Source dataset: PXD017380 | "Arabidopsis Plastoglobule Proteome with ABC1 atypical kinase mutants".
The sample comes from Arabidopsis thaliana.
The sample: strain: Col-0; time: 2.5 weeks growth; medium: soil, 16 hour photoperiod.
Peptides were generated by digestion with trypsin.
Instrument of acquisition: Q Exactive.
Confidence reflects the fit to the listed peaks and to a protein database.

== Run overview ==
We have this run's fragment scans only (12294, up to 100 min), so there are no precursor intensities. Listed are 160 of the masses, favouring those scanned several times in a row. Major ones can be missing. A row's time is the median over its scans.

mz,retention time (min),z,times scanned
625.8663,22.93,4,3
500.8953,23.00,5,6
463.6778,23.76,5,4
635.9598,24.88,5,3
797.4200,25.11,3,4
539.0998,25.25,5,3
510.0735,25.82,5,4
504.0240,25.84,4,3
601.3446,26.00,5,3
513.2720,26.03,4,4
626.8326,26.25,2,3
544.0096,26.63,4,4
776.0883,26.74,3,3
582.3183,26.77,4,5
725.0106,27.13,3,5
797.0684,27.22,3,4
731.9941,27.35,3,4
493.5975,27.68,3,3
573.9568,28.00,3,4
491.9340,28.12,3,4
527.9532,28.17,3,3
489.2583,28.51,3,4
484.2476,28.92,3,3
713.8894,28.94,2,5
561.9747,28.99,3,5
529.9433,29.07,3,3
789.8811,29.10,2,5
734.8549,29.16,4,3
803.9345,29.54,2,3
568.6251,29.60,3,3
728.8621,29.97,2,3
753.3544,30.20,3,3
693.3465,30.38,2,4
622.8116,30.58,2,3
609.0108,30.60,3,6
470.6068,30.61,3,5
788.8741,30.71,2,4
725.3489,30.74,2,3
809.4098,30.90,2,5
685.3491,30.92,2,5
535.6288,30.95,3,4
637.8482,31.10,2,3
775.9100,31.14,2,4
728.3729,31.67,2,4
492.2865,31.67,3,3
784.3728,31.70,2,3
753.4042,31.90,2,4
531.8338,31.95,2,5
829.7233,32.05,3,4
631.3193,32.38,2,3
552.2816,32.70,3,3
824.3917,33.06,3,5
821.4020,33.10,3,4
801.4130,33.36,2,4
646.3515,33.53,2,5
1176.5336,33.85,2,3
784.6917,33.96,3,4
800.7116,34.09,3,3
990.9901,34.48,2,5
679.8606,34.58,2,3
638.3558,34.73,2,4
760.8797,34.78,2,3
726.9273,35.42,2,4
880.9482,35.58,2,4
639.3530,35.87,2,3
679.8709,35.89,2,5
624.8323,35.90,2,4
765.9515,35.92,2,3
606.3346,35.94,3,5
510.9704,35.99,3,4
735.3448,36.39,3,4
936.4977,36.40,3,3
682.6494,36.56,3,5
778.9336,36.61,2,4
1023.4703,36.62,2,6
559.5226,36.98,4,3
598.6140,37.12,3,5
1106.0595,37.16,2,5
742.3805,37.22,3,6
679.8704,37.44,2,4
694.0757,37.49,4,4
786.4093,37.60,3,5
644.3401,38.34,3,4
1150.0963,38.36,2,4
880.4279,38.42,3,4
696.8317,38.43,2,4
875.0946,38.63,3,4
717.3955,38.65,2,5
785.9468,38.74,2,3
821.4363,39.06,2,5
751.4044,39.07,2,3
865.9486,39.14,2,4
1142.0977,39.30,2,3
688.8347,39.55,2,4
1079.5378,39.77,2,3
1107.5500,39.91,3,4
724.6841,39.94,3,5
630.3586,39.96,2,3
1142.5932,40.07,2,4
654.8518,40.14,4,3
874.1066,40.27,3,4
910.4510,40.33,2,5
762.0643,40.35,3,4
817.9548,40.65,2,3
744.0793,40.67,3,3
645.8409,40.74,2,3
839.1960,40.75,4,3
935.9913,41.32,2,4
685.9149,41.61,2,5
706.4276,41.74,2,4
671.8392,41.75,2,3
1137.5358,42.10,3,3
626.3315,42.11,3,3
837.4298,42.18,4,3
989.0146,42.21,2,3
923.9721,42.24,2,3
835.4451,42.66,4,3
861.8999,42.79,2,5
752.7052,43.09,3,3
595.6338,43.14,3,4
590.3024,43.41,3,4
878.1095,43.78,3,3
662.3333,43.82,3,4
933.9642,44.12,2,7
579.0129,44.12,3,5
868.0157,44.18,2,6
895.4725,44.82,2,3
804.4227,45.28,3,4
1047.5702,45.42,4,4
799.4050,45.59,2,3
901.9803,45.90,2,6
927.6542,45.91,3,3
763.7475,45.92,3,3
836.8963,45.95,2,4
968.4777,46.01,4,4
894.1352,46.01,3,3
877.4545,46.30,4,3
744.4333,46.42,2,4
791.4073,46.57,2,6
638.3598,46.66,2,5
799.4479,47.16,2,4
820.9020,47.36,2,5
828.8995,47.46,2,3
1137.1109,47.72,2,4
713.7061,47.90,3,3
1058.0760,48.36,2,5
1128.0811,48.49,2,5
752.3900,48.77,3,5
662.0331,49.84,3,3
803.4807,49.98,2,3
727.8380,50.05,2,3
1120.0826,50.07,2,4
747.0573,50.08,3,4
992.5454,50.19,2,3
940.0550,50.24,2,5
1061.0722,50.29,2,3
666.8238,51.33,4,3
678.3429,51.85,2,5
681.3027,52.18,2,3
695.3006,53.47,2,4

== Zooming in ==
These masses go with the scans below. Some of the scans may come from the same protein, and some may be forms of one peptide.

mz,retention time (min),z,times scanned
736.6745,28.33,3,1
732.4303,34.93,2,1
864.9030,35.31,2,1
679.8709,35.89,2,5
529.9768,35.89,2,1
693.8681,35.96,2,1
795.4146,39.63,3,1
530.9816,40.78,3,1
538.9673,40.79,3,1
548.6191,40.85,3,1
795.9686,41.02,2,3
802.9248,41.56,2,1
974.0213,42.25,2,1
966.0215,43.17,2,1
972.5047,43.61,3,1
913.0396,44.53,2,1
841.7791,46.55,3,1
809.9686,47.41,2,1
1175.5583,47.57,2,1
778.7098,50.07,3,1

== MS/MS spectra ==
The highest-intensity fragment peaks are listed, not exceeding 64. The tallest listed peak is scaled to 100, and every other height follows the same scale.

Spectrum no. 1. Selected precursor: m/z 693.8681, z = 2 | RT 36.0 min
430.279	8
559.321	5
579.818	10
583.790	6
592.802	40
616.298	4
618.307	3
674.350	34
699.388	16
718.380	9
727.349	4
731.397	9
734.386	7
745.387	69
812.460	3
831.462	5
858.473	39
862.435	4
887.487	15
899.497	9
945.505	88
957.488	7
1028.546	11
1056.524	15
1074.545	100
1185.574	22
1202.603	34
Interpretation: ALQESLAS(fo)ELAAR
P(correct): 90%
Protein: ATP synthase gamma chain 1, chloroplastic (ATPC1, Q01908)
Peak identities:
430.279	8	y4
559.321	5	y5
579.818	10	unknown
583.790	6	unknown
592.802	40	y11-18(2+)
616.298	4	unknown
618.307	3	unknown
674.350	34	y6
699.388	16	unknown
718.380	9	unknown
727.349	4	unknown
731.397	9	unknown
734.386	7	unknown
745.387	69	y7
812.460	3	unknown
831.462	5	unknown
858.473	39	y8
862.435	4	unknown
887.487	15	unknown
899.497	9	unknown
945.505	88	y9
957.488	7	unknown
1028.546	11	unknown
1056.524	15	unknown
1074.545	100	y10
1185.574	22	y11-17
1202.603	34	y11

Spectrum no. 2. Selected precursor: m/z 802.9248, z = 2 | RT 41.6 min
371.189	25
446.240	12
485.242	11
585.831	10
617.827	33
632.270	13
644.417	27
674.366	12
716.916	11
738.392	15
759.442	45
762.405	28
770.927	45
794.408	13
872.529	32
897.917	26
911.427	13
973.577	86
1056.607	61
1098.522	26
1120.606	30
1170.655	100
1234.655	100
Interpretation: (ac)-SGALNM(ox)TLDEIVKR
P(correct): 99%
Protein: THO complex subunit 4D (ALY4, Q6NQ72)
Peak identities:
371.189	25	b4
446.240	12	unknown
485.242	11	b5
585.831	10	y10-64(2+)
617.827	33	y10(2+)
632.270	13	b6
644.417	27	y5
674.366	12	y11(2+)
716.916	11	unknown
738.392	15	y13(2+)
759.442	45	y6
762.405	28	unknown
770.927	45	precursor-64(2+)
794.408	13	precursor-17(2+)
872.529	32	y7
897.917	26	unknown
911.427	13	unknown
973.577	86	y8
1056.607	61	y9-64
1098.522	26	unknown
1120.606	30	y9
1170.655	100	y10-64
1234.655	100	y10

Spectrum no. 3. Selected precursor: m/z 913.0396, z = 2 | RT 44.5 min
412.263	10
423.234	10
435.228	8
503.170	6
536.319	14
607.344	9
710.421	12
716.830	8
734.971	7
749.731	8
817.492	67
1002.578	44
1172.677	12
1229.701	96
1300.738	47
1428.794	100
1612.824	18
Interpretation: VAILGAAGGIGQPLALLM(diox)K
P(correct): 85%
Protein: Malate dehydrogenase 1, mitochondrial (At1g53240, Q9ZP06)
Peak identities:
412.263	10	unknown
423.234	10	y3
435.228	8	unknown
503.170	6	unknown
536.319	14	y4
607.344	9	y5
710.421	12	b9
716.830	8	unknown
734.971	7	unknown
749.731	8	unknown
817.492	67	y7
1002.578	44	y9
1172.677	12	y11
1229.701	96	y12
1300.738	47	y13
1428.794	100	y15
1612.824	18	unknown

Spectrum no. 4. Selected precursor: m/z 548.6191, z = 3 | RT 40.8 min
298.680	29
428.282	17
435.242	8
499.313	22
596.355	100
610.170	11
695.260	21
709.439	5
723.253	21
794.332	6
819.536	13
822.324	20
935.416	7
Interpretation: ALEGADLVIIPAGVPR, carrying an iron(III) ion in place of three protons (+52.911 Da) at an undetermined site
P(correct): 40%
Protein: Malate dehydrogenase 1, mitochondrial (At1g53240, Q9ZP06) (or a close relative), if the peptide is right
Peak identities:
298.680	29	y6(2+)
428.282	17	unknown
435.242	8	unknown
499.313	22	unknown
596.355	100	y6
610.170	11	b6
695.260	21	a7
709.439	5	y7
723.253	21	b7
794.332	6	a8
819.536	13	unknown
822.324	20	b8
935.416	7	b9

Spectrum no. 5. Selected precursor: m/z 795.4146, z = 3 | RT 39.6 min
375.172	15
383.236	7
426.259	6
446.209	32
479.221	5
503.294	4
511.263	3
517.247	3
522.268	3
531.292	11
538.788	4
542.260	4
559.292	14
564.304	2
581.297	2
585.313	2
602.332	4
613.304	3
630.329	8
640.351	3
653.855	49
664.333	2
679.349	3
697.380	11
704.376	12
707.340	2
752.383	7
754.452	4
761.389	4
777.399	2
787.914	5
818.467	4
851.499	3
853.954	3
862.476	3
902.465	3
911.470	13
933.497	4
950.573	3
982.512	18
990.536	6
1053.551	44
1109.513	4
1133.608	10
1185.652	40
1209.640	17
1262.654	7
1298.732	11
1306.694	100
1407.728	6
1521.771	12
Interpretation: SLSLYDIANTPGVAADVGHINTR
P(correct): 99%
Protein: Malate dehydrogenase 1, mitochondrial (At1g53240, Q9ZP06) (or a close relative)
Peak identities:
375.172	15	unknown
383.236	7	b4-18
426.259	6	unknown
446.209	32	unknown
479.221	5	unknown
503.294	4	y4
511.263	3	unknown
517.247	3	unknown
522.268	3	unknown
531.292	11	unknown
538.788	4	unknown
542.260	4	unknown
559.292	14	unknown
564.304	2	b5
581.297	2	unknown
585.313	2	unknown
602.332	4	unknown
613.304	3	unknown
630.329	8	unknown
640.351	3	y5
653.855	49	y13(2+)
664.333	2	unknown
679.349	3	unknown
697.380	11	y6
704.376	12	y14(2+)
707.340	2	unknown
752.383	7	y15-18(2+)
754.452	4	unknown
761.389	4	y15(2+)
777.399	2	unknown
787.914	5	y16-18(2+)
818.467	4	unknown
851.499	3	unknown
853.954	3	unknown
862.476	3	unknown
902.465	3	y18-17(2+)
911.470	13	y8
933.497	4	unknown
950.573	3	unknown
982.512	18	y9
990.536	6	unknown
1053.551	44	y10
1109.513	4	unknown
1133.608	10	unknown
1185.652	40	unknown
1209.640	17	y12
1262.654	7	unknown
1298.732	11	unknown
1306.694	100	y13
1407.728	6	y14
1521.771	12	y15

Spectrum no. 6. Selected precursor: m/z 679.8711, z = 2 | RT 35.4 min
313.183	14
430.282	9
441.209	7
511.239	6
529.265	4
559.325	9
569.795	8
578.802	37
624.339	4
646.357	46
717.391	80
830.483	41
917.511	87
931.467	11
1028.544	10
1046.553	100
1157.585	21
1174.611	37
Relative to scan 1, this peptide measures about 27.99 Da lighter. Shared peaks include that scan's y4 and y5. Moved by the same mass: scan 1's y6 to 646.357, y7 to 717.391, y8 to 830.483, y9 to 917.511, y10 to 1046.553.
Interpretation: ALQESLASELAAR
P(correct): 99%
Protein: ATP synthase gamma chain 1, chloroplastic (ATPC1, Q01908)
Peak identities:
313.183	14	unknown
430.282	9	y4
441.209	7	unknown
511.239	6	unknown
529.265	4	b5
559.325	9	y5
569.795	8	unknown
578.802	37	y11-18(2+)
624.339	4	b6-18
646.357	46	y6
717.391	80	y7
830.483	41	y8
917.511	87	y9
931.467	11	unknown
1028.544	10	y10-18
1046.553	100	y10
1157.585	21	y11-17
1174.611	37	y11

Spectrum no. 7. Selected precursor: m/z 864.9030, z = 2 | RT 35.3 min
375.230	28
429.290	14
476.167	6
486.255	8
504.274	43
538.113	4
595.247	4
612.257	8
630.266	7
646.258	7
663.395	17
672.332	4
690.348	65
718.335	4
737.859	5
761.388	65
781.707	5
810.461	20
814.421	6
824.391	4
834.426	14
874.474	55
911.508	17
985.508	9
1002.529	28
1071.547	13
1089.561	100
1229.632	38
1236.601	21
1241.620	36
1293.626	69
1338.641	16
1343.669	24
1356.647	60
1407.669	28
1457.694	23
Interpretation: SSFNGM(ox)SQLAWEVEK
P(correct): 99%
Protein: Glutamyl-tRNA reductase-binding protein, chloroplastic (GLUTRBP, Q9LU39)
Peak identities:
375.230	28	y3
429.290	14	unknown
476.167	6	unknown
486.255	8	y4-18
504.274	43	y4
538.113	4	unknown
595.247	4	unknown
612.257	8	unknown
630.266	7	unknown
646.258	7	unknown
663.395	17	unknown
672.332	4	y5-18
690.348	65	y5
718.335	4	unknown
737.859	5	unknown
761.388	65	y6
781.707	5	unknown
810.461	20	unknown
814.421	6	unknown
824.391	4	unknown
834.426	14	unknown
874.474	55	y7
911.508	17	unknown
985.508	9	y8-17
1002.529	28	y8
1071.547	13	y9-18
1089.561	100	y9
1229.632	38	y11-64
1236.601	21	y10
1241.620	36	unknown
1293.626	69	y11
1338.641	16	unknown
1343.669	24	y12-64
1356.647	60	unknown
1407.669	28	y12
1457.694	23	unknown

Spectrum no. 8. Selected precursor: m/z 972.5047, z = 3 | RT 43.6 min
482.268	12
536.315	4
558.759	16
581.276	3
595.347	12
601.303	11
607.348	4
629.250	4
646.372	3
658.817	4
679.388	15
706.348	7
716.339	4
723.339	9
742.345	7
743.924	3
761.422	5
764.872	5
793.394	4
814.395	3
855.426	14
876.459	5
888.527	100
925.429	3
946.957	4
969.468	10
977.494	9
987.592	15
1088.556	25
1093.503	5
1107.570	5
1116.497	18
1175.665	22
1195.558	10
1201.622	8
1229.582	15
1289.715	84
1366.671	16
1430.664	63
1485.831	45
Interpretation: YC(cam)PHALINM(ox)ISNPVNSTVPIAAEIFK
P(correct): 99%
Protein: Malate dehydrogenase 1, mitochondrial (At1g53240, Q9ZP06)
Peak identities:
482.268	12	unknown
536.315	4	y4
558.759	16	b9(2+)
581.276	3	unknown
595.347	12	int. PIAAEI
601.303	11	unknown
607.348	4	y5
629.250	4	b5
646.372	3	int. PHALIN
658.817	4	b11(2+)
679.388	15	unknown
706.348	7	unknown
716.339	4	unknown
723.339	9	unknown
742.345	7	b6
743.924	3	unknown
761.422	5	unknown
764.872	5	unknown
793.394	4	unknown
814.395	3	unknown
855.426	14	b7
876.459	5	unknown
888.527	100	y8
925.429	3	unknown
946.957	4	unknown
969.468	10	b8
977.494	9	unknown
987.592	15	y9
1088.556	25	unknown
1093.503	5	unknown
1107.570	5	unknown
1116.497	18	b9
1175.665	22	y11
1195.558	10	unknown
1201.622	8	unknown
1229.582	15	b10
1289.715	84	y12
1366.671	16	b12-64
1430.664	63	b12
1485.831	45	y14

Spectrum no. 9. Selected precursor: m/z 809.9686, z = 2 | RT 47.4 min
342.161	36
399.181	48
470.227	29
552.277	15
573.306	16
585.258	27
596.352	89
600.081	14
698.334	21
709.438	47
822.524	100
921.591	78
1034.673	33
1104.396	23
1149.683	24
Interpretation: (fo)-ALEGADLVIIPAGVPR
P(correct): 90%
Protein: Malate dehydrogenase 1, mitochondrial (At1g53240, Q9ZP06) (or a close relative)
Peak identities:
342.161	36	b3
399.181	48	b4
470.227	29	b5
552.277	15	unknown
573.306	16	unknown
585.258	27	b6
596.352	89	y6
600.081	14	unknown
698.334	21	b7
709.438	47	y7
822.524	100	y8
921.591	78	y9
1034.673	33	y10
1104.396	23	unknown
1149.683	24	y11

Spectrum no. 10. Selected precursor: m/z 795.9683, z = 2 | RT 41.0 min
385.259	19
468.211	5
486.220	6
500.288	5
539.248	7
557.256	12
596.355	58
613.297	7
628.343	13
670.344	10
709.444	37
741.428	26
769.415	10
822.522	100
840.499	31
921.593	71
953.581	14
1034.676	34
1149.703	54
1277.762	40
Compared with scan 9, the neutral mass is about 28.00 Da lighter. Shared peaks include that scan's y6, y7, y8, y9, y10 and y11. Moved by the same mass: that scan's b6 to 557.256, b7 to 670.344.
Interpretation: ALEGADLVIIPAGVPR
P(correct): 90%
Protein: Malate dehydrogenase 1, mitochondrial (At1g53240, Q9ZP06) (or a close relative)
Peak identities:
385.259	19	unknown
468.211	5	unknown
486.220	6	unknown
500.288	5	unknown
539.248	7	b6-18
557.256	12	b6
596.355	58	y6
613.297	7	unknown
628.343	13	unknown
670.344	10	b7
709.444	37	y7
741.428	26	unknown
769.415	10	b8
822.522	100	y8
840.499	31	unknown
921.593	71	y9
953.581	14	unknown
1034.676	34	y10
1149.703	54	y11
1277.762	40	y13

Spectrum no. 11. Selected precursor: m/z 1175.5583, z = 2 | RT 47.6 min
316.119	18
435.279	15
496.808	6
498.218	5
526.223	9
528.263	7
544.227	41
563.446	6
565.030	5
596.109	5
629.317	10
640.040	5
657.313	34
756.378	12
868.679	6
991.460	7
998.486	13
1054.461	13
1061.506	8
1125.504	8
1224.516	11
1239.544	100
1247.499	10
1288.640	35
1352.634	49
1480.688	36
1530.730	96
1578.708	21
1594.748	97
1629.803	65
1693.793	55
Interpretation: DIAEDIVNQINANNM(ox)EDIFR
P(correct): 99%
Protein: Glutamyl-tRNA reductase-binding protein, chloroplastic (GLUTRBP, Q9LU39)
Peak identities:
316.119	18	unknown
435.279	15	y3
496.808	6	unknown
498.218	5	unknown
526.223	9	b5-18
528.263	7	unknown
544.227	41	b5
563.446	6	unknown
565.030	5	unknown
596.109	5	unknown
629.317	10	a6
640.040	5	unknown
657.313	34	b6
756.378	12	b7
868.679	6	unknown
991.460	7	unknown
998.486	13	b9
1054.461	13	y8
1061.506	8	y18(2+)
1125.504	8	y9
1224.516	11	unknown
1239.544	100	y10
1247.499	10	unknown
1288.640	35	y11-64
1352.634	49	y11
1480.688	36	y12
1530.730	96	y13-64
1578.708	21	unknown
1594.748	97	y13
1629.803	65	y14-64
1693.793	55	y14

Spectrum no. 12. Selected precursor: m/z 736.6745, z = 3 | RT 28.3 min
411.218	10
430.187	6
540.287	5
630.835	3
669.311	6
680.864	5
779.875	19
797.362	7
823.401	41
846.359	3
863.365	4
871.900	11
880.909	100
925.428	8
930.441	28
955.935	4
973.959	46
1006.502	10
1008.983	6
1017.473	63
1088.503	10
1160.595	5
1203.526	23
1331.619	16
Interpretation: SSSSVDSGGLKDYQQEETYK
P(correct): 99%
Protein: Thylakoid membrane protein TERC, chloroplastic (TERC, F4JZG9)
Peak identities:
411.218	10	y3
430.187	6	b5-18
540.287	5	unknown
630.835	3	unknown
669.311	6	y5
680.864	5	unknown
779.875	19	y13(2+)
797.362	7	y6
823.401	41	y14(2+)
846.359	3	unknown
863.365	4	unknown
871.900	11	y15-18(2+)
880.909	100	y15(2+)
925.428	8	y7
930.441	28	y16(2+)
955.935	4	unknown
973.959	46	y17(2+)
1006.502	10	unknown
1008.983	6	unknown
1017.473	63	y18(2+)
1088.503	10	y8
1160.595	5	unknown
1203.526	23	y9
1331.619	16	y10

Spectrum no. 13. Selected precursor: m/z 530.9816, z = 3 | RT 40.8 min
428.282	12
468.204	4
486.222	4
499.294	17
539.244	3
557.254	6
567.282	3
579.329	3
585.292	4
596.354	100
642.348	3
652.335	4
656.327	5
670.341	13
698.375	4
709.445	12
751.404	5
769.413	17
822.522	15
Same neutral mass as scan 10, at another charge and at about the same time. Shared peaks include that scan's b6, b7, b8, y6, y7 and y8.
Interpretation: ALEGADLVIIPAGVPR
P(correct): 90%
Protein: Malate dehydrogenase 1, mitochondrial (At1g53240, Q9ZP06) (or a close relative)
Peak identities:
428.282	12	unknown
468.204	4	unknown
486.222	4	unknown
499.294	17	y5
539.244	3	b6-18
557.254	6	b6
567.282	3	unknown
579.329	3	y6-17
585.292	4	unknown
596.354	100	y6
642.348	3	a7
652.335	4	b7-18
656.327	5	unknown
670.341	13	b7
698.375	4	unknown
709.445	12	y7
751.404	5	b8-18
769.413	17	b8
822.522	15	y8

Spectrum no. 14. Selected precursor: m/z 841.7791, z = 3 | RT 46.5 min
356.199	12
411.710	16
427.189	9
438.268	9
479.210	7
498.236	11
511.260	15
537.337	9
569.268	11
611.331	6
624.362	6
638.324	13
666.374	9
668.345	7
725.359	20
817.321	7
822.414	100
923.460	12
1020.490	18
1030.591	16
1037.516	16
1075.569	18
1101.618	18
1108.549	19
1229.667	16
Interpretation: LNPLVSSLSLYDIANTPGVAADVGH
P(correct): 99%
Protein: Malate dehydrogenase 1, mitochondrial (At1g53240, Q9ZP06) (or a close relative)
Peak identities:
356.199	12	unknown
411.710	16	y9(2+)
427.189	9	y4
438.268	9	b4
479.210	7	unknown
498.236	11	y5
511.260	15	unknown
537.337	9	b5
569.268	11	y6
611.331	6	unknown
624.362	6	b6
638.324	13	unknown
666.374	9	unknown
668.345	7	y7
725.359	20	y8
817.321	7	unknown
822.414	100	y9
923.460	12	y10
1020.490	18	y11-17
1030.591	16	unknown
1037.516	16	y11
1075.569	18	unknown
1101.618	18	unknown
1108.549	19	y12
1229.667	16	unknown

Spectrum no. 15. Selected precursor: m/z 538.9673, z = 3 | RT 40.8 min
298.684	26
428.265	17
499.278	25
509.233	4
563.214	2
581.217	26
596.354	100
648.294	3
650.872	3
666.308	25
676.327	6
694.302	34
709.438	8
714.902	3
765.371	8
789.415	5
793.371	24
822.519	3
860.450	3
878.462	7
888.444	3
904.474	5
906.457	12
Interpretation: ALEGADLVIIPAGVPR and an aluminium ion in place of three protons (+23.958 Da), position not fixed by the fragments
P(correct): 40%
Protein: Malate dehydrogenase 1, mitochondrial (At1g53240, Q9ZP06) (or a close relative), if the peptide is right
Peak identities:
298.684	26	y6(2+)
428.265	17	y4
499.278	25	unknown
509.233	4	unknown
563.214	2	unknown
581.217	26	b6
596.354	100	y6
648.294	3	unknown
650.872	3	unknown
666.308	25	a7
676.327	6	unknown
694.302	34	b7
709.438	8	y7
714.902	3	unknown
765.371	8	a8
789.415	5	unknown
793.371	24	b8
822.519	3	y8
860.450	3	unknown
878.462	7	a9
888.444	3	b9-18
904.474	5	unknown
906.457	12	b9

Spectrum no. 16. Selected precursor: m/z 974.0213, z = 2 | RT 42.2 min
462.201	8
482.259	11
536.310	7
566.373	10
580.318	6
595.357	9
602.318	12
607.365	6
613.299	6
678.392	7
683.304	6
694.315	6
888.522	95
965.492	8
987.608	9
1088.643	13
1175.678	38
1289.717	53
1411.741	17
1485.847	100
Relative to scan 8, the neutral mass is about 968.46 Da lighter. Shared peaks include that scan's y4, y8, y9, y11, y12 and y14. Shifted by that mass: that scan's b12 to 462.201 (b4 here).
Interpretation: M(ox)ISNPVNSTVPIAAEIFK
P(correct): 90%
Protein: Malate dehydrogenase 1, mitochondrial (At1g53240, Q9ZP06) (or a close relative)
Peak identities:
462.201	8	b4
482.259	11	unknown
536.310	7	y4
566.373	10	unknown
580.318	6	unknown
595.357	9	unknown
602.318	12	unknown
607.365	6	unknown
613.299	6	unknown
678.392	7	y6
683.304	6	unknown
694.315	6	unknown
888.522	95	y8
965.492	8	precursor-17(2+)
987.608	9	y9
1088.643	13	y10
1175.678	38	y11
1289.717	53	y12
1411.741	17	b14
1485.847	100	y14

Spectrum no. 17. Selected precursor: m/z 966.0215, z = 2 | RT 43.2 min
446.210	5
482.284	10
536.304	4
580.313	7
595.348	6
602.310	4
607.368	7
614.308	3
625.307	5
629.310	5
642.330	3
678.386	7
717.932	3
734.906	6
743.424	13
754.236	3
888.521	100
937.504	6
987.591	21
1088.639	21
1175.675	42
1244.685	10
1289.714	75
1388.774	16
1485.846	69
Relative to scan 16, the neutral mass is about 16.00 Da lighter. The peaks in common include scan 16's y4, y6, y8, y9, y10, y11, y12 and y14. Shifted by that mass: scan 16's b4 to 446.210.
Interpretation: MISNPVNSTVPIAAEIFK
P(correct): 99%
Protein: Malate dehydrogenase 1, mitochondrial (At1g53240, Q9ZP06) (or a close relative)
Peak identities:
446.210	5	b4
482.284	10	unknown
536.304	4	y4
580.313	7	unknown
595.348	6	int. PIAAEI
602.310	4	unknown
607.368	7	unknown
614.308	3	unknown
625.307	5	b6-17
629.310	5	unknown
642.330	3	b6
678.386	7	y6
717.932	3	unknown
734.906	6	y14-17(2+)
743.424	13	y14(2+)
754.236	3	unknown
888.521	100	y8
937.504	6	unknown
987.591	21	y9
1088.639	21	y10
1175.675	42	y11
1244.685	10	unknown
1289.714	75	y12
1388.774	16	y13
1485.846	69	y14

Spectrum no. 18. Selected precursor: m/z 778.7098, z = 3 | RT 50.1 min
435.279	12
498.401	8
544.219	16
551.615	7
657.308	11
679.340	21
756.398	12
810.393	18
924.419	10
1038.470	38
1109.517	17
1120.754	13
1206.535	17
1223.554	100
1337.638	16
Against scan 11, the neutral mass is about 15.99 Da lighter. Shared peaks include scan 11's b5, b6 and y3. Shifted by that mass: that scan's y8 to 1038.470, y9 to 1109.517, y10 to 1223.554.
Interpretation: DIAEDIVNQINANNMEDIFR
P(correct): 90%
Protein: Glutamyl-tRNA reductase-binding protein, chloroplastic (GLUTRBP, Q9LU39)
Peak identities:
435.279	12	y3
498.401	8	unknown
544.219	16	b5
551.615	7	unknown
657.308	11	b6
679.340	21	y5
756.398	12	unknown
810.393	18	y6
924.419	10	y7
1038.470	38	y8
1109.517	17	y9
1120.754	13	unknown
1206.535	17	y10-17
1223.554	100	y10
1337.638	16	unknown

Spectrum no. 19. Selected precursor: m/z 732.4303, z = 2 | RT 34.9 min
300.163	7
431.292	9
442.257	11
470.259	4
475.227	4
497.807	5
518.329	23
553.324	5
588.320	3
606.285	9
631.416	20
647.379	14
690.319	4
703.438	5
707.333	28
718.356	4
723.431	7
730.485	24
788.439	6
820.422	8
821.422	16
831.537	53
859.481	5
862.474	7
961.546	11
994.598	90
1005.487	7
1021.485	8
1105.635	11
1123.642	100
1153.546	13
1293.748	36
Interpretation: GLGLEYTVISVGKK
P(correct): 99%
Protein: ATP synthase gamma chain 1, chloroplastic (ATPC1, Q01908)
Peak identities:
300.163	7	unknown
431.292	9	y4
442.257	11	unknown
470.259	4	b5
475.227	4	unknown
497.807	5	y9(2+)
518.329	23	y5
553.324	5	y10-18(2+)
588.320	3	unknown
606.285	9	unknown
631.416	20	y6
647.379	14	y12(2+)
690.319	4	unknown
703.438	5	unknown
707.333	28	unknown
718.356	4	unknown
723.431	7	precursor-18(2+)
730.485	24	y7
788.439	6	unknown
820.422	8	unknown
821.422	16	unknown
831.537	53	y8
859.481	5	unknown
862.474	7	unknown
961.546	11	unknown
994.598	90	y9
1005.487	7	unknown
1021.485	8	unknown
1105.635	11	y10-18
1123.642	100	y10
1153.546	13	unknown
1293.748	36	y12

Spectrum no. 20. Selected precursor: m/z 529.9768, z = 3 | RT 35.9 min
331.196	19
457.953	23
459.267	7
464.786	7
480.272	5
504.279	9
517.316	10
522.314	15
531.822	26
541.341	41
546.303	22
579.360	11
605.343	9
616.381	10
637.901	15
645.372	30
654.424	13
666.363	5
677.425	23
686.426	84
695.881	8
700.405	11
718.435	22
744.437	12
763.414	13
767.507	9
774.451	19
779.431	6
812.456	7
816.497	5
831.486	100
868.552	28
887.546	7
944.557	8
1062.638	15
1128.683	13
Interpretation: SEPVIH(cam)TLLPLSPK
P(correct): 90%
Protein: ATP synthase gamma chain 1, chloroplastic (ATPC1, Q01908)
Peak identities:
331.196	19	y3
457.953	23	y12(3+)
459.267	7	unknown
464.786	7	unknown
480.272	5	unknown
504.279	9	unknown
517.316	10	unknown
522.314	15	unknown
531.822	26	y9(2+)
541.341	41	y5
546.303	22	unknown
579.360	11	y10-18(2+)
605.343	9	int. PVIH(cam)T
616.381	10	unknown
637.901	15	y11(2+)
645.372	30	unknown
654.424	13	y6
666.363	5	unknown
677.425	23	y12-18(2+)
686.426	84	y12(2+)
695.881	8	unknown
700.405	11	unknown
718.435	22	unknown
744.437	12	unknown
763.414	13	unknown
767.507	9	y7
774.451	19	unknown
779.431	6	unknown
812.456	7	unknown
816.497	5	unknown
831.486	100	unknown
868.552	28	y8
887.546	7	unknown
944.557	8	unknown
1062.638	15	y9
1128.683	13	unknown

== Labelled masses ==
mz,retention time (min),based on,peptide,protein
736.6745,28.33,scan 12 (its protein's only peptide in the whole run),SSSSVDSGGLKDYQQEETYK,TERC (rests on one peptide)
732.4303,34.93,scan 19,GLGLEYTVISVGKK,ATPC1
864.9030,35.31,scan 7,SSFNGM(ox)SQLAWEVEK,GLUTRBP
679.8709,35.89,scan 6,ALQESLASELAAR,ATPC1
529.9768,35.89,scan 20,SEPVIH(cam)TLLPLSPK,ATPC1
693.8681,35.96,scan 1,ALQESLAS(fo)ELAAR,ATPC1
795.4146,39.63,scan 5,SLSLYDIANTPGVAADVGHINTR,At1g53240 (or a close relative)
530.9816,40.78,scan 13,ALEGADLVIIPAGVPR,At1g53240 (or a close relative)
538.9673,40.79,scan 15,"ALEGADLVIIPAGVPR, carrying an aluminium ion in place of three protons (+23.958 Da) at an undetermined site (only a guess)","At1g53240 (or a close relative), if the peptide is right"
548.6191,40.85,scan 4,"ALEGADLVIIPAGVPR, carrying an iron(III) ion in place of three protons (+52.911 Da) at an undetermined site (only a guess)","At1g53240 (or a close relative), if the peptide is right"
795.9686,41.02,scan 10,ALEGADLVIIPAGVPR,At1g53240 (or a close relative)
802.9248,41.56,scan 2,(ac)-SGALNM(ox)TLDEIVKR,ALY4
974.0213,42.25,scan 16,M(ox)ISNPVNSTVPIAAEIFK,At1g53240 (or a close relative)
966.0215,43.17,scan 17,MISNPVNSTVPIAAEIFK,At1g53240 (or a close relative)
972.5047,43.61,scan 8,YC(cam)PHALINM(ox)ISNPVNSTVPIAAEIFK,At1g53240
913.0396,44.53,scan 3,VAILGAAGGIGQPLALLM(diox)K,At1g53240
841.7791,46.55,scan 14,LNPLVSSLSLYDIANTPGVAADVGH,At1g53240 (or a close relative)
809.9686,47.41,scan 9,(fo)-ALEGADLVIIPAGVPR,At1g53240 (or a close relative)
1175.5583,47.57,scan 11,DIAEDIVNQINANNM(ox)EDIFR,GLUTRBP
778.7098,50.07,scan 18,DIAEDIVNQINANNMEDIFR,GLUTRBP

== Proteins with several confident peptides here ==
- Scans 1, 6, 19 and 20: 3 peptides of ATP synthase gamma chain 1, chloroplastic (ATPC1, Q01908). These scans cover residues 159-172, 232-245 and 316-328 of its 373 residues.
- Scans 3, 5, 8, 9, 10, 13, 14, 16 and 17: 6 peptides of Malate dehydrogenase 1, mitochondrial (At1g53240, Q9ZP06). These scans cover residues 32-79, 94-109 and 136-161 of its 341 residues. 4 of the peptides could also come from a close relative. Scans 4 and 15 may belong here too.
- Scans 7, 11 and 18: 2 peptides of Glutamyl-tRNA reductase-binding protein, chloroplastic (GLUTRBP, Q9LU39). These scans cover residues 202-221 and 275-289 of its 317 residues.